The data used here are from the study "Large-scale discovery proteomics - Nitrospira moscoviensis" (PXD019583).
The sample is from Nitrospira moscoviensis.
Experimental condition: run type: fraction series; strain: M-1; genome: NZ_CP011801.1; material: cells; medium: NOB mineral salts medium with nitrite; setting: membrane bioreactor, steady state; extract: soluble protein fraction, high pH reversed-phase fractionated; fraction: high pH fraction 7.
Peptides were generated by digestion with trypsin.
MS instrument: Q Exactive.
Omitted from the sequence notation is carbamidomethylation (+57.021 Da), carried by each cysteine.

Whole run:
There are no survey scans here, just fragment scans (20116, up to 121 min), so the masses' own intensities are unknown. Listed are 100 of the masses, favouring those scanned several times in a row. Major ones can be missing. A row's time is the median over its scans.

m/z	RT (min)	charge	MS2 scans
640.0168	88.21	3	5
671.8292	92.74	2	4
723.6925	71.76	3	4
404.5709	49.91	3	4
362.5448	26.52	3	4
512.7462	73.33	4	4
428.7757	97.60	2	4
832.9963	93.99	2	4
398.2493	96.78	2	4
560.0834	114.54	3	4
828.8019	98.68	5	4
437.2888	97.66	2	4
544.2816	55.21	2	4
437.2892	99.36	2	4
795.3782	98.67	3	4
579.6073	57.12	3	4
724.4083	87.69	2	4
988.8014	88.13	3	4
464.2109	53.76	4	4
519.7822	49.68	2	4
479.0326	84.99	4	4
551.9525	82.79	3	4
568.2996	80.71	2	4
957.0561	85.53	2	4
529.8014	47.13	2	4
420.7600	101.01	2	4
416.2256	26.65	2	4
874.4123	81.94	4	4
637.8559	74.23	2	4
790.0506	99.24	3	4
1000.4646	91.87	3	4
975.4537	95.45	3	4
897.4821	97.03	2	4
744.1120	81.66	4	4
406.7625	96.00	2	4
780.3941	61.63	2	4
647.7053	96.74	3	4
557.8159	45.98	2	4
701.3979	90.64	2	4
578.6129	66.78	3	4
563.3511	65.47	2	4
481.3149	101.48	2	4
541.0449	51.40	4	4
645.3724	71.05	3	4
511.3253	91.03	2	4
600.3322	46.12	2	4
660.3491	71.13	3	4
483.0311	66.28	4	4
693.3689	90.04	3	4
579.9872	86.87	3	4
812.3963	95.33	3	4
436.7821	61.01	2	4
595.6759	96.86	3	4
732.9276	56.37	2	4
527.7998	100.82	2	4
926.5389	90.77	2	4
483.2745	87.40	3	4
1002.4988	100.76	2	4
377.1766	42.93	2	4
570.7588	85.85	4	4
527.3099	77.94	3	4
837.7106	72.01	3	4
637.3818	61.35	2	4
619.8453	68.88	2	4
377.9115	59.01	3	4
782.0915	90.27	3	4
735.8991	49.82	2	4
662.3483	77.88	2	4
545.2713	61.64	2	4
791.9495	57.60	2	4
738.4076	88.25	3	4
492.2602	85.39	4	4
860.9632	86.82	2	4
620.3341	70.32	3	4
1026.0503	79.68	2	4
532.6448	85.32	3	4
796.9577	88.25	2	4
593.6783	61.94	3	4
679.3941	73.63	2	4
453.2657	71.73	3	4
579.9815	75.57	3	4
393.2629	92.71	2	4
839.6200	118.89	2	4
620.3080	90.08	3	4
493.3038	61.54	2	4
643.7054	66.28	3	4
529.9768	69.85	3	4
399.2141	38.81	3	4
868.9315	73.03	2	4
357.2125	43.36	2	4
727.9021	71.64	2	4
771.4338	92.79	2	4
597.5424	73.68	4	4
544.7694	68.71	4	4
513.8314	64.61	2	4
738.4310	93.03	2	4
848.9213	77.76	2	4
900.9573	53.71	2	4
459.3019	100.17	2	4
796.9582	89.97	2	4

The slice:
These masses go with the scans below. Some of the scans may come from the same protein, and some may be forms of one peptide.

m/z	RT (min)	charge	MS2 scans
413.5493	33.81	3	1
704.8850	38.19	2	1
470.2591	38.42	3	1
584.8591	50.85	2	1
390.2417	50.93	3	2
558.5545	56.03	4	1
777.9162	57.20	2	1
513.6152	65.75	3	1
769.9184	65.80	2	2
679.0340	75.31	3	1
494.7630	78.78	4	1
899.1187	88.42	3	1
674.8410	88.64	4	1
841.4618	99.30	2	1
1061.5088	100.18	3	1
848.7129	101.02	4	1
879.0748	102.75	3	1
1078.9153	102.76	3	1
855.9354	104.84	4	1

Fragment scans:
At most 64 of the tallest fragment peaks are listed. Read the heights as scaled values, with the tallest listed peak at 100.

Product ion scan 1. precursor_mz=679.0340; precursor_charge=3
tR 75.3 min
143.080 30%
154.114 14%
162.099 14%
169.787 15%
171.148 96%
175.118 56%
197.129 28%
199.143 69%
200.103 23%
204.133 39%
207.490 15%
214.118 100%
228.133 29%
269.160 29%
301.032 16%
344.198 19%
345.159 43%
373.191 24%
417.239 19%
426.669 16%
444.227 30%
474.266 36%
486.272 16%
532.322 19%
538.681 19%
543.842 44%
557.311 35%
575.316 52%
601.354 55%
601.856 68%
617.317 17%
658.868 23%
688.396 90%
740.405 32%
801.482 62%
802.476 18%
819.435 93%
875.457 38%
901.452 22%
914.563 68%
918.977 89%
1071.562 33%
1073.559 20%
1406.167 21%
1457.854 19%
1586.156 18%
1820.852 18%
Top candidate: VVAQGTYDDLLATRPIFR
Match confidence: highly likely
Source protein: ABC transporter related protein (NITMOv2_3508, A0A0K2GG29)
Annotated peaks:
m/z 171.148: a2
m/z 819.435: y14^2+
m/z 918.977: y16^2+
m/z 199.143: b2
m/z 601.856: y10^2+ isotope
m/z 175.118: y1
m/z 601.354: y10^2+
m/z 543.842: y9^2+
m/z 740.405: y12^2+
m/z 658.868: y11^2+
m/z 532.322: y4
Likely also present: AAAMVLIITGNVGK (2+, m/z 679.39): b2 143.080, y2 204.133, b3 214.118, b4 345.159, b5 444.227, y5 474.266, b6 557.311, y6 575.316, y7 688.396, y8 801.482, y9 914.563

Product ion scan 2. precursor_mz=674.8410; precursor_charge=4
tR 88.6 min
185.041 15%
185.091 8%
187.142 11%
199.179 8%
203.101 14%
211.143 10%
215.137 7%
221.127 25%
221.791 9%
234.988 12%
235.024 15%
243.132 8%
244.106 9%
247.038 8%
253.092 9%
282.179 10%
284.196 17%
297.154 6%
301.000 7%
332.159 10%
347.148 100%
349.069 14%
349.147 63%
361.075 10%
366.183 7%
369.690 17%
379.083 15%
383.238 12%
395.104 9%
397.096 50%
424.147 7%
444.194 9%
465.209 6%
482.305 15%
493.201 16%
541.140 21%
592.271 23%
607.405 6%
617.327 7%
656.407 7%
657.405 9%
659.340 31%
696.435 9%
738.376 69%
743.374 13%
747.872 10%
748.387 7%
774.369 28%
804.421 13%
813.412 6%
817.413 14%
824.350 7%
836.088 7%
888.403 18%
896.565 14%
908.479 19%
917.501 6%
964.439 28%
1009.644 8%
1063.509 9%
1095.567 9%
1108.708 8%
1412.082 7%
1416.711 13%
Top candidate: TTFLLAHGSTTLDGWWGIPEEHVK picked at isotope +1
Match confidence: about even
Source protein: Uncharacterized protein (NITMOv2_1254, A0A0K2GAQ2), if the peptide is right
Annotated peaks:
m/z 738.376: y6
m/z 908.479: y8
m/z 369.690: y6^2+
m/z 203.101: b2
m/z 383.238: y3
m/z 332.159: b3-H2O
m/z 185.091: b2-H2O

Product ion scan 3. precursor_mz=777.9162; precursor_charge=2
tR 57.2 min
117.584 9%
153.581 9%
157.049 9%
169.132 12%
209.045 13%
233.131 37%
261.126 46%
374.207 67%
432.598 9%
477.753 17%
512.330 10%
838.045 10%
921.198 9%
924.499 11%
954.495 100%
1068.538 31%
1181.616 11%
Top candidate: M(ox)ILLNPGPVNVSER
Match confidence: highly likely
Source protein: 2-aminoethylphosphonate--pyruvate transaminase (phnW, A0A0K2G858)
Annotated peaks:
m/z 954.495: y9
m/z 374.207: b3
m/z 261.126: b2
m/z 233.131: a2
m/z 1068.538: y10
m/z 477.753: y9^2+
m/z 1181.616: y11

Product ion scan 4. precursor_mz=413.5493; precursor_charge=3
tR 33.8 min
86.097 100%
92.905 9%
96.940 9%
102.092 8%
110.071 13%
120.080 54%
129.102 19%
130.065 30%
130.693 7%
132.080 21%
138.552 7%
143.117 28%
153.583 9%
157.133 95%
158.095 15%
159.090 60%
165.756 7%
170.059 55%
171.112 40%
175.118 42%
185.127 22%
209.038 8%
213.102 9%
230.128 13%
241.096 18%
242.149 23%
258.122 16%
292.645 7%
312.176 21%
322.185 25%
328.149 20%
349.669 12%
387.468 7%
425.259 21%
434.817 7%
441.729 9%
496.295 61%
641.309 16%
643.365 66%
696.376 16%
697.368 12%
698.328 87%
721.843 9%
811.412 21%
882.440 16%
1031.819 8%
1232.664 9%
Top candidate: WAVALGGGTNHR
Match confidence: almost certain
Source protein: Probable nicotinate-nucleotide pyrophosphorylase [carboxylating] (nadC, A0A0K2GD52)
Annotated peaks:
m/z 86.097: immonium L/I
m/z 698.328: y7
m/z 159.090: immonium W
m/z 175.118: y1
m/z 242.149: internal-AVA
m/z 312.176: y2
m/z 811.412: y8
m/z 641.309: y6
m/z 882.440: y9
m/z 258.122: b2
m/z 230.128: a2
m/z 110.071: immonium H
m/z 349.669: y7^2+
m/z 441.729: y9^2+
m/z 292.645: y5^2+

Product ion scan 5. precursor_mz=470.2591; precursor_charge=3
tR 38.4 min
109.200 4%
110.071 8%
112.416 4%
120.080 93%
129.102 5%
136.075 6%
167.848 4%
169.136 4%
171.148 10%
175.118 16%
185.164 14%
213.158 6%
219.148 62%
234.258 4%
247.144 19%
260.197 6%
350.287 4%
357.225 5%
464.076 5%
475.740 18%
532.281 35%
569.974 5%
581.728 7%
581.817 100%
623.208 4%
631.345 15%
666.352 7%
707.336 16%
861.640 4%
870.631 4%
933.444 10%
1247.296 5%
Top candidate: FVVISRPGQSYR
Match confidence: almost certain
Source protein: Probable nicotinate-nucleotide adenylyltransferase (nadD, A0A0K2G904)
Annotated peaks:
m/z 581.817: y10^2+
m/z 120.080: immonium F
m/z 219.148: a2
m/z 532.281: y9^2+
m/z 247.144: b2
m/z 475.740: y8^2+
m/z 175.118: y1
m/z 707.336: y6
m/z 631.345: y11^2+
m/z 185.164: internal-VI-CO
m/z 933.444: y8-NH3
m/z 136.075: immonium Y
m/z 213.158: internal-VI
m/z 357.225: internal-ISR

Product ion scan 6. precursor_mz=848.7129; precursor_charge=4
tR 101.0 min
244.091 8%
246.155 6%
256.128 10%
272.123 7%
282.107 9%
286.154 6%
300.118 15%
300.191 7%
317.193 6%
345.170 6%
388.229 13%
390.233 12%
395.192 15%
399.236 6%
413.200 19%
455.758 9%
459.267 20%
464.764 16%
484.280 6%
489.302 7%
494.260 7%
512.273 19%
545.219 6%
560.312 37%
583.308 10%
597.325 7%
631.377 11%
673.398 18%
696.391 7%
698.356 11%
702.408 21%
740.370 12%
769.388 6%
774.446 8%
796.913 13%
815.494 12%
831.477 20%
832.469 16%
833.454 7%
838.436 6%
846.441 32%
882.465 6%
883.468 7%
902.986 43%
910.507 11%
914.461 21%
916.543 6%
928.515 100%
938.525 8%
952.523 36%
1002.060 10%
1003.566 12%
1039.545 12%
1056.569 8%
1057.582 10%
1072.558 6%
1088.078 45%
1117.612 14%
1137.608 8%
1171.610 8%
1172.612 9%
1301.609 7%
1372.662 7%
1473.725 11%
Top candidate: RIEPVMEQQRPDLVLVVGDVNSTLAAAVTAAK picked at isotope +1
Match confidence: almost certain
Source protein: UDP-N-acetylglucosamine 2-epimerase-like protein (NITMOv2_3399, A0A0K2GFR0)
Annotated peaks:
m/z 1088.078: b19^2+
m/z 902.986: b15^2+
m/z 952.523: b16^2+
m/z 846.441: b14^2+
m/z 702.408: y8
m/z 1117.612: y12
m/z 796.913: b13^2+
m/z 740.370: b12^2+
m/z 390.233: y4
m/z 1003.566: y11
m/z 815.494: y9
m/z 631.377: y7
m/z 1002.060: b17^2+
m/z 1137.608: b20^2+
m/z 272.123: internal-VGD
m/z 489.302: y5
m/z 916.543: y10
m/z 399.236: b3

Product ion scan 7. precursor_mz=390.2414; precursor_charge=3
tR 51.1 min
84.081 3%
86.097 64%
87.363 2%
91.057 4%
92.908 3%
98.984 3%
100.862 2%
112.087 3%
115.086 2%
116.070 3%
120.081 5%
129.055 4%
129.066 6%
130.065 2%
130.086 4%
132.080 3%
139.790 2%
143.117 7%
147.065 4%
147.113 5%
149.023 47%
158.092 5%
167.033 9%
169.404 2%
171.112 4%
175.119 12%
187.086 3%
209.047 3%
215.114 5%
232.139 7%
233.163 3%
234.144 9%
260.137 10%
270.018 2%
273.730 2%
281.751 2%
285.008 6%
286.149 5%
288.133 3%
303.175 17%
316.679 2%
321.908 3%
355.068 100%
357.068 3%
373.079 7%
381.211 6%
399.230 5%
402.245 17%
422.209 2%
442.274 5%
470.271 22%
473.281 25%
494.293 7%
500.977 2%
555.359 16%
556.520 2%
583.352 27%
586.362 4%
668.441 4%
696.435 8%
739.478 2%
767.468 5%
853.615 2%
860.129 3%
Top candidate: RLEALLAVAGR
Match confidence: almost certain
Source protein: ATP-dependent protease subunit HslV (hslV, A0A0K2G6S8)
Annotated peaks:
m/z 86.097: immonium L/I
m/z 583.352: b5
m/z 473.281: y5
m/z 470.271: b4
m/z 402.245: y4
m/z 303.175: y3
m/z 555.359: a5
m/z 175.119: y1
m/z 696.435: b6
m/z 143.117: internal-AV-CO
m/z 232.139: y2
m/z 129.066: internal-AG
m/z 286.149: y3-NH3
m/z 442.274: a4
m/z 215.114: y2-NH3
m/z 767.468: b7
m/z 158.092: y1-NH3
m/z 399.230: b3
m/z 668.441: a6
m/z 586.362: y6
m/z 171.112: internal-AV
m/z 112.087: immonium R-NH3
m/z 739.478: a7

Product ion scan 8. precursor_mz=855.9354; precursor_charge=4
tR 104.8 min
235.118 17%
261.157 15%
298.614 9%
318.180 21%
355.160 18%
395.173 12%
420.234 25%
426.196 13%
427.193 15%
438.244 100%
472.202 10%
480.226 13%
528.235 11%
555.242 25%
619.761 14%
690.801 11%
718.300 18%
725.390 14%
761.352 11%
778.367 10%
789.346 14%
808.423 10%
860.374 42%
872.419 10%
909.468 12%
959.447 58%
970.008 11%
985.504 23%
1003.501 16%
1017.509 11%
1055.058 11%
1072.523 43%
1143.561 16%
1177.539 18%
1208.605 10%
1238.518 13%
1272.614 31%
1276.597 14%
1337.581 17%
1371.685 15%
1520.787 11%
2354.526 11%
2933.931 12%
Top candidate: AFVPGAEAEYAAVLITGSGTAAVESALM(ox)SSIPHGK picked at isotope +2
Match confidence: highly likely
Source protein: 2-aminoethylphosphonate--pyruvate transaminase (phnW, A0A0K2G858)
Annotated peaks:
m/z 438.244: y4
m/z 1272.614: y12
m/z 420.234: y4-H2O
m/z 985.504: y9
m/z 318.180: b3
m/z 355.160: internal-PGAE
m/z 1177.539: b12
m/z 1143.561: y11
m/z 1371.685: y13
m/z 1276.597: b13
m/z 725.390: y7
m/z 426.196: internal-PGAEA
m/z 872.419: b9
m/z 808.423: y8-CH4SO

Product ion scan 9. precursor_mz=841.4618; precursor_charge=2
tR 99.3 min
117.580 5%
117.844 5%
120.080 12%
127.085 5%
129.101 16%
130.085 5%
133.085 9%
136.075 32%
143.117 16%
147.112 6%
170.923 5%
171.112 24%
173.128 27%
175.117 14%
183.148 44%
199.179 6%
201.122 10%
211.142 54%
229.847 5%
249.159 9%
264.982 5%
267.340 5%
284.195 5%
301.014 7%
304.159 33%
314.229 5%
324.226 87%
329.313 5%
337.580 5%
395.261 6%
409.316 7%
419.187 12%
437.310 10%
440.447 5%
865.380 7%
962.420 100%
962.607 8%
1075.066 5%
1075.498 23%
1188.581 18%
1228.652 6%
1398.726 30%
Top candidate: AVIPILIPMISDDER
Match confidence: almost certain
Source protein: HEAT repeat domain-containing protein (NITMOv2_2409, A0A0K2GD76)
Annotated peaks:
m/z 962.420: y8
m/z 324.226: internal-IPI
m/z 211.142: internal-IP
m/z 183.148: internal-IP-CO
m/z 304.159: y2
m/z 1398.726: y12
m/z 173.128: internal-IS-CO
m/z 171.112: b2
m/z 1075.498: y9
m/z 1188.581: y10
m/z 143.117: a2
m/z 175.117: y1
m/z 419.187: y3
m/z 201.122: internal-IS
m/z 437.310: internal-IPIL
m/z 865.380: y7
m/z 284.195: b3

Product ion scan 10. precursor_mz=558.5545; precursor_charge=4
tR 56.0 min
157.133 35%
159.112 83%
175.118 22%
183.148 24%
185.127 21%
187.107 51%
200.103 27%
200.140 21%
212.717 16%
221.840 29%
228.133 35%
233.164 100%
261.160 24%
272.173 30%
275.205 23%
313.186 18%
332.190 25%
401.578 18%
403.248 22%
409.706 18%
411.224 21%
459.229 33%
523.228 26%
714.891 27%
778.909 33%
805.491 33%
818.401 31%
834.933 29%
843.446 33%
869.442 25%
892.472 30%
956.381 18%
Top candidate: unknown

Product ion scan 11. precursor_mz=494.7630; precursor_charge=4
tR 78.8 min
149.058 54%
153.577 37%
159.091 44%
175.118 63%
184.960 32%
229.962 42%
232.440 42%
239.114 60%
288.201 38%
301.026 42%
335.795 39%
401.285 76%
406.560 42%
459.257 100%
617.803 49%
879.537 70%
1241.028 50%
Top candidate: AGSHTNLTEWDILHILR
Match confidence: more likely than not
Source protein: Putative Orotate phosphoribosyltransferase (Modular protein) (NITMOv2_0061, A0A0K2G6D8), if the peptide is right
Annotated peaks:
m/z 401.285: y3
m/z 879.537: y7
m/z 175.118: y1
m/z 159.091: immonium W
m/z 288.201: y2

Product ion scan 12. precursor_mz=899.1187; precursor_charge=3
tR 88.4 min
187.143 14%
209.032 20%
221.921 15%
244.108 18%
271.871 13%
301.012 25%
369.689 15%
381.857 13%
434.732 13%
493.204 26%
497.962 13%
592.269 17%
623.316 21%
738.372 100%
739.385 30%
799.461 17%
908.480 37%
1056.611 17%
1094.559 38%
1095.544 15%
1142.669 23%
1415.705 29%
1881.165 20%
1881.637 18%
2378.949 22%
Top candidate: TTFLLAHGSTTLDGWWGIPEEHVK
Match confidence: about even
Source protein: Uncharacterized protein (NITMOv2_1254, A0A0K2GAQ2), if the peptide is right
Annotated peaks:
m/z 738.372: y6
m/z 1094.559: y9
m/z 908.480: y8
m/z 1415.705: b14
m/z 493.204: internal-PEEH
m/z 623.316: y5-H2O
m/z 244.108: internal-GW
m/z 592.269: internal-PEEHV
m/z 369.689: y6^2+

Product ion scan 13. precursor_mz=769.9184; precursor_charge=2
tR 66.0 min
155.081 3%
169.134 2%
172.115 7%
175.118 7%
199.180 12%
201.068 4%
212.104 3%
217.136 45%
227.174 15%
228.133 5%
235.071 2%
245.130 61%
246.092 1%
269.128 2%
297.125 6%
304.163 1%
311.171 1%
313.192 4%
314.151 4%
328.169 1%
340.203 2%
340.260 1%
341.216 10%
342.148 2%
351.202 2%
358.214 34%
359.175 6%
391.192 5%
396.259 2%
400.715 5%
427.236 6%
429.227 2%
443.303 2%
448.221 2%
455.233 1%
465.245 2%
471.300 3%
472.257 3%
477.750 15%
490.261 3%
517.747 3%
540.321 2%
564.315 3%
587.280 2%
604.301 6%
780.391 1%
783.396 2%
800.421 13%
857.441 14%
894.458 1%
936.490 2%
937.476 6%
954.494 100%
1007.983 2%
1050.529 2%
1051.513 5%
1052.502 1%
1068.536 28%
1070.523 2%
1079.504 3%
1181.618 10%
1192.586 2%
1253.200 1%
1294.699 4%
Relative to scan 3, this peptide measures about 16.00 Da lighter. Recurring here: that scan's y9, y9^2+, y10 and y11. Shifted by that mass: that scan's b2 to 245.130, b3 to 358.214.
Top candidate: MILLNPGPVNVSER
Match confidence: almost certain
Source protein: 2-aminoethylphosphonate--pyruvate transaminase (phnW, A0A0K2G858)
Annotated peaks:
m/z 954.494: y9
m/z 245.130: b2
m/z 217.136: a2
m/z 358.214: b3
m/z 1068.536: y10
m/z 477.750: y9^2+
m/z 227.174: internal-IL
m/z 857.441: y8
m/z 800.421: y7
m/z 199.180: internal-IL-CO
m/z 341.216: internal-LLN
m/z 1181.618: y11
m/z 175.118: y1
m/z 604.301: y5
m/z 937.476: y9-NH3
m/z 391.192: y3
m/z 1051.513: y10-NH3
m/z 400.715: y7^2+
m/z 228.133: internal-LN
m/z 1294.699: y12
m/z 490.261: y4
m/z 471.300: b4
m/z 155.081: internal-PG
m/z 564.315: internal-PGPVNV
m/z 212.104: internal-NP
m/z 936.490: y9-H2O
m/z 1050.529: y10-H2O
m/z 783.396: y7-NH3
m/z 465.245: internal-PGPVN
m/z 351.202: internal-PGPV
m/z 340.203: b3-H2O
m/z 429.227: y8^2+
m/z 443.303: a4
m/z 587.280: y5-NH3
m/z 340.260: internal-ILL
m/z 311.171: internal-PVN
m/z 304.163: y2

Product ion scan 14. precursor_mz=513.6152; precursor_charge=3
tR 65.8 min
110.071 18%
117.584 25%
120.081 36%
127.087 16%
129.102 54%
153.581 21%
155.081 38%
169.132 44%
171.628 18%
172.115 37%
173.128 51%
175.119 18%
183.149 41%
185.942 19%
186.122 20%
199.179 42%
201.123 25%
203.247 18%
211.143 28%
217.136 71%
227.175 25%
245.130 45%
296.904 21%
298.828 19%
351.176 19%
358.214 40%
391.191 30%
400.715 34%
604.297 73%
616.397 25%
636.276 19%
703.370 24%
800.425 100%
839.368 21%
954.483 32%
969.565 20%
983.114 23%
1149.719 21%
The same neutral mass as scan 13, in a different charge state and at about the same time. The peaks in common include scan 13's b2, b3, y1, y3, y5, y7, y7^2+ and y9.
Top candidate: MILLNPGPVNVSER
Match confidence: almost certain
Source protein: 2-aminoethylphosphonate--pyruvate transaminase (phnW, A0A0K2G858)
Annotated peaks:
m/z 800.425: y7
m/z 604.297: y5
m/z 217.136: a2
m/z 245.130: b2
m/z 358.214: b3
m/z 400.715: y7^2+
m/z 954.483: y9
m/z 391.191: y3
m/z 703.370: y6
m/z 175.119: y1

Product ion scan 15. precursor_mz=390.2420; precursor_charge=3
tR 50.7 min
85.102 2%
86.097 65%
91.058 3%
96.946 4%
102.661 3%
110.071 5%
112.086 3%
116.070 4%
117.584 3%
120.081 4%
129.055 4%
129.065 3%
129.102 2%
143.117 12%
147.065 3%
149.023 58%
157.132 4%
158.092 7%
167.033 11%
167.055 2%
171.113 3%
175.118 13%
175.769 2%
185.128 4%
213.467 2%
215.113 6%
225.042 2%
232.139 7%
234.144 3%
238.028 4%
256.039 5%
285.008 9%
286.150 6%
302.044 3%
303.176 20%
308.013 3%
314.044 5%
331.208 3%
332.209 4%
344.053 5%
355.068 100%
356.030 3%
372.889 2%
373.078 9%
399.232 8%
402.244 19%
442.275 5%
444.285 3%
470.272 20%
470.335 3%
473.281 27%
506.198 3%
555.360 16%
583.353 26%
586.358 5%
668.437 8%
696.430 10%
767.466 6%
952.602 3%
Same precursor as scan 7 and at about the same time. Recurring here: that scan's b6, b7, y1, y2, y3, y4, y5 and y6.
Top candidate: RLEALLAVAGR
Match confidence: almost certain
Source protein: ATP-dependent protease subunit HslV (hslV, A0A0K2G6S8)
Annotated peaks:
m/z 86.097: immonium L/I
m/z 473.281: y5
m/z 583.353: b5
m/z 470.272: b4
m/z 303.176: y3
m/z 402.244: y4
m/z 555.360: a5
m/z 175.118: y1
m/z 143.117: internal-AV-CO
m/z 696.430: b6
m/z 668.437: a6
m/z 399.232: b3
m/z 158.092: y1-NH3
m/z 232.139: y2
m/z 767.466: b7
m/z 215.113: y2-NH3
m/z 286.150: y3-NH3
m/z 442.275: a4
m/z 586.358: y6
m/z 185.128: internal-AL
m/z 157.132: internal-AL-CO
m/z 171.113: internal-AV
m/z 112.086: immonium R-NH3
m/z 129.065: internal-AG

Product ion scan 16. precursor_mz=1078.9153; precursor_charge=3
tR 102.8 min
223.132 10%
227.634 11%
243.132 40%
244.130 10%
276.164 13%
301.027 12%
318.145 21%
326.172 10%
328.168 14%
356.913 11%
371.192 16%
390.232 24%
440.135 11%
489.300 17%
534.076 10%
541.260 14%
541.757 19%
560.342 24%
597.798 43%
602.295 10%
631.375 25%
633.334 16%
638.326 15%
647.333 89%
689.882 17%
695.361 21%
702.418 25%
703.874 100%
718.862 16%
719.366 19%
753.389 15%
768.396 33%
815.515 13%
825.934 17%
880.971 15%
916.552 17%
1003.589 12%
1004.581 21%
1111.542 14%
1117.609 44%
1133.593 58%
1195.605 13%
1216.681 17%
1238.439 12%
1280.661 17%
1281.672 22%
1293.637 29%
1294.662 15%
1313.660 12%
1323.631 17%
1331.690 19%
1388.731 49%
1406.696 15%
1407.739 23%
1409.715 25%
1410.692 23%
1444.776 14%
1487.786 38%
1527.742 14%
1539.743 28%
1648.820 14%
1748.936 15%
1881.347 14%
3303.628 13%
Top candidate: IEPVMEQQRPDLVLVVGDVNSTLAAAVTAAK
Match confidence: almost certain
Source protein: UDP-N-acetylglucosamine 2-epimerase-like protein (NITMOv2_3399, A0A0K2GFR0)
Annotated peaks:
m/z 1388.731: y15
m/z 1117.609: y12
m/z 243.132: b2
m/z 1487.786: y16
m/z 768.396: b13^2+
m/z 702.418: y8
m/z 631.375: y7
m/z 390.232: y4
m/z 560.342: y6
m/z 1331.690: y14
m/z 719.366: b12^2+ isotope
m/z 1323.631: b11
m/z 1216.681: y13
m/z 489.300: y5
m/z 916.552: y10
m/z 371.192: internal-VVGD
m/z 718.862: b12^2+
m/z 1111.542: b9
m/z 328.168: internal-PVM
m/z 1003.589: y11
m/z 244.130: internal-TAA
m/z 326.172: internal-EPV

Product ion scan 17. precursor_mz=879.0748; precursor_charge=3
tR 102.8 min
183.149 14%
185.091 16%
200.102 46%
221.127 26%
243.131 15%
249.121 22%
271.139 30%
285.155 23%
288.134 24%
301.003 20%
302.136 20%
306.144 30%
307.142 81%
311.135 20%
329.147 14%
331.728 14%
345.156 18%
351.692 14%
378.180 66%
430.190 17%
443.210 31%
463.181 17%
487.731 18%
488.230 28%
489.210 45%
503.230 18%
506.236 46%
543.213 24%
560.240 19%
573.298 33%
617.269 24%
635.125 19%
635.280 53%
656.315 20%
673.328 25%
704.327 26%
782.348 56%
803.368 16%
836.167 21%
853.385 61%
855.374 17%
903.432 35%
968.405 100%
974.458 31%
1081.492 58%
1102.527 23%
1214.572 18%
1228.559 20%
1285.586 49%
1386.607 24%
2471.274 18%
Top candidate: VANM(ox)GALTEAQFTGFLDAFEQACK
Match confidence: almost certain
Source protein: 2-aminoethylphosphonate--pyruvate transaminase (phnW, A0A0K2G858)
Annotated peaks:
m/z 968.405: y8
m/z 307.142: y2
m/z 378.180: y3
m/z 853.385: y7
m/z 1081.492: y9
m/z 782.348: y6
m/z 635.280: y5
m/z 1285.586: y11
m/z 506.236: y4
m/z 200.102: internal-AQ
m/z 489.210: b5
m/z 903.432: b9
m/z 974.458: b10
m/z 306.144: internal-FTG
m/z 488.230: y4-H2O
m/z 221.127: internal-FT-CO
m/z 673.328: b7
m/z 543.213: b6-NH3
m/z 617.269: y5-H2O
m/z 288.134: internal-FTG-H2O
m/z 285.155: b3
m/z 1102.527: b11
m/z 249.121: internal-FT
m/z 656.315: b7-NH3
m/z 311.135: internal-EAQ-H2O
m/z 302.136: internal-TEA
m/z 1228.559: y10
m/z 560.240: b6
m/z 430.190: internal-TEAQ
m/z 463.181: internal-DAFE
m/z 329.147: internal-EAQ

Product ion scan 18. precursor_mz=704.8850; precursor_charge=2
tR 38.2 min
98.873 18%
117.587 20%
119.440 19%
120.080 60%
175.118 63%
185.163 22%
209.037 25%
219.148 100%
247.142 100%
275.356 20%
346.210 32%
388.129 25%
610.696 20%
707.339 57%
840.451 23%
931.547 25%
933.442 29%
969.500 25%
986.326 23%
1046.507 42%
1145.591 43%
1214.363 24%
Same neutral mass as scan 5, at another charge and at about the same time. Recurring here: scan 5's b2, y1 and y6.
Top candidate: FVVISRPGQSYR
Match confidence: highly likely
Source protein: Probable nicotinate-nucleotide adenylyltransferase (nadD, A0A0K2G904)
Annotated peaks:
m/z 247.142: b2
m/z 219.148: a2
m/z 175.118: y1
m/z 120.080: immonium F
m/z 707.339: y6
m/z 1145.591: y10-NH3
m/z 346.210: b3
m/z 933.442: y8-NH3

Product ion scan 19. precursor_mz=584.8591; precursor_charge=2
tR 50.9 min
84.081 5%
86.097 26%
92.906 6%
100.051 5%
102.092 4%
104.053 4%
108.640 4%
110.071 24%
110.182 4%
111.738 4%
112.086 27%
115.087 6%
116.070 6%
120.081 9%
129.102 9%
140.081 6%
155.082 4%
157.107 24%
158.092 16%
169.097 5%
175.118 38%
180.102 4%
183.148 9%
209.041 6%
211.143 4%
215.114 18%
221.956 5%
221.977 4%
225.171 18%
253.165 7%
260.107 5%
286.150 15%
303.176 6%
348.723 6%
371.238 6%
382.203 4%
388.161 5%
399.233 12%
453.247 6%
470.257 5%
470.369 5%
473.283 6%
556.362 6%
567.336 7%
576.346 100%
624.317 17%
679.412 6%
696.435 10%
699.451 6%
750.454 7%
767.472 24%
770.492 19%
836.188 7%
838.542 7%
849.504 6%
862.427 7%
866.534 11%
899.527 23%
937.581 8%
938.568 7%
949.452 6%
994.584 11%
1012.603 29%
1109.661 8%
Same neutral mass as scan 15, in a different charge state and at about the same time. The peaks in common include that scan's b3, b6, b7, y1, y3 and y5.
Top candidate: RLEALLAVAGR
Match confidence: almost certain
Source protein: ATP-dependent protease subunit HslV (hslV, A0A0K2G6S8)
Annotated peaks:
m/z 576.346: p-NH3^2+
m/z 175.118: y1
m/z 1012.603: y10
m/z 112.086: immonium R-NH3
m/z 86.097: immonium L/I
m/z 767.472: b7
m/z 157.107: y1-H2O
m/z 899.527: y9
m/z 770.492: y8
m/z 215.114: y2-NH3
m/z 158.092: y1-NH3
m/z 286.150: y3-NH3
m/z 399.233: b3
m/z 866.534: b8
m/z 696.435: b6
m/z 937.581: b9
m/z 838.542: a8
m/z 253.165: b2-NH3
m/z 750.454: b7-NH3
m/z 371.238: a3
m/z 303.176: y3
m/z 849.504: b8-NH3
m/z 679.412: b6-NH3
m/z 473.283: y5
m/z 348.723: b6^2+
m/z 699.451: y7
m/z 453.247: b4-NH3
m/z 382.203: b3-NH3

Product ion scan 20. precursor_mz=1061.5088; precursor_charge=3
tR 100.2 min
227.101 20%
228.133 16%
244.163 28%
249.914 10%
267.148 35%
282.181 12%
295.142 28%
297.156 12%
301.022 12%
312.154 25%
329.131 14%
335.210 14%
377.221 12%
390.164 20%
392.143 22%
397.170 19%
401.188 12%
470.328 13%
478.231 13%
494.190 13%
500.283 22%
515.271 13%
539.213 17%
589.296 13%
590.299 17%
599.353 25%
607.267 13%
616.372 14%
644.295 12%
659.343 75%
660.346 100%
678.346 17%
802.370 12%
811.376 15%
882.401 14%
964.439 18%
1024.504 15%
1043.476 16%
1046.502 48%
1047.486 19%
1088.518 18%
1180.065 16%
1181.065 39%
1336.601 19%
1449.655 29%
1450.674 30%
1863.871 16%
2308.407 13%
Top candidate: FFEDLGIPSPDVSLDVGSGSHAFQTAEVMK picked at isotope +2
Match confidence: highly likely
Source protein: UDP-N-acetylglucosamine 2-epimerase-like protein (NITMOv2_3399, A0A0K2GFR0)
Annotated peaks:
m/z 660.346: y6-H2O
m/z 267.148: a2
m/z 1449.655: y14
m/z 295.142: b2
m/z 312.154: internal-PDV
m/z 392.143: internal-FED
m/z 397.170: internal-PSPD
m/z 539.213: b4
m/z 678.346: y6
m/z 1180.065: y23^2+
m/z 1863.871: y18
m/z 1024.504: y9
m/z 377.221: y3
m/z 644.295: y12-H2O^2+

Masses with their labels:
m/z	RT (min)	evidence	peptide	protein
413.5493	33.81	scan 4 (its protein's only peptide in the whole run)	WAVALGGGTNHR	nadC (rests on one peptide)
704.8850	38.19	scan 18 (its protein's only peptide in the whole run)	FVVISRPGQSYR	nadD (rests on one peptide)
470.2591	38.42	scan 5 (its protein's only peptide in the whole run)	FVVISRPGQSYR	nadD (rests on one peptide)
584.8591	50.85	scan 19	RLEALLAVAGR	hslV
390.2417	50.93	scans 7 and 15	RLEALLAVAGR	hslV
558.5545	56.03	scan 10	unlabelled	-
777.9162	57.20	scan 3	M(ox)ILLNPGPVNVSER	phnW
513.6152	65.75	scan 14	MILLNPGPVNVSER	phnW
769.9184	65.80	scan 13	MILLNPGPVNVSER	phnW
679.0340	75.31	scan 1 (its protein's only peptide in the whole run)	VVAQGTYDDLLATRPIFR	ABC transporter related protein (A0A0K2GG29) (rests on one peptide)
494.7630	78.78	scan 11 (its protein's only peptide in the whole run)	AGSHTNLTEWDILHILR (uncertain)	Putative Orotate phosphoribosyltransferase (Modular protein) (A0A0K2G6D8), if the peptide is right (rests on one peptide)
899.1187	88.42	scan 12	TTFLLAHGSTTLDGWWGIPEEHVK (uncertain)	Uncharacterized protein (A0A0K2GAQ2), if the peptide is right
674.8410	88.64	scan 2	TTFLLAHGSTTLDGWWGIPEEHVK picked at isotope +1 (uncertain)	Uncharacterized protein (A0A0K2GAQ2), if the peptide is right
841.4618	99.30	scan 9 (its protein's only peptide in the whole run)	AVIPILIPMISDDER	HEAT repeat domain-containing protein (A0A0K2GD76) (rests on one peptide)
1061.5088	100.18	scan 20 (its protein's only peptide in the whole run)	FFEDLGIPSPDVSLDVGSGSHAFQTAEVMK picked at isotope +2	UDP-N-acetylglucosamine 2-epimerase-like protein (A0A0K2GFR0) (rests on one peptide)
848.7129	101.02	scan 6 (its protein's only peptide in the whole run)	RIEPVMEQQRPDLVLVVGDVNSTLAAAVTAAK picked at isotope +1	UDP-N-acetylglucosamine 2-epimerase-like protein (A0A0K2GFR0) (rests on one peptide)
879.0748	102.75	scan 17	VANM(ox)GALTEAQFTGFLDAFEQACK	phnW
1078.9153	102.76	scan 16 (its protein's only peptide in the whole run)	IEPVMEQQRPDLVLVVGDVNSTLAAAVTAAK	UDP-N-acetylglucosamine 2-epimerase-like protein (A0A0K2GFR0) (rests on one peptide)
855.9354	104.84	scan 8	AFVPGAEAEYAAVLITGSGTAAVESALM(ox)SSIPHGK picked at isotope +2	phnW

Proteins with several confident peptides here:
- Scans 3, 8, 13, 14 and 17: 3 peptides of 2-aminoethylphosphonate--pyruvate transaminase (phnW, A0A0K2G858). These scans cover residues 1-14, 45-79 and 335-358 of its 360 residues.
- Scans 6, 16 and 20: 3 peptides of UDP-N-acetylglucosamine 2-epimerase-like protein (NITMOv2_3399, A0A0K2GFR0). These scans cover residues 48-109 of its 372 residues.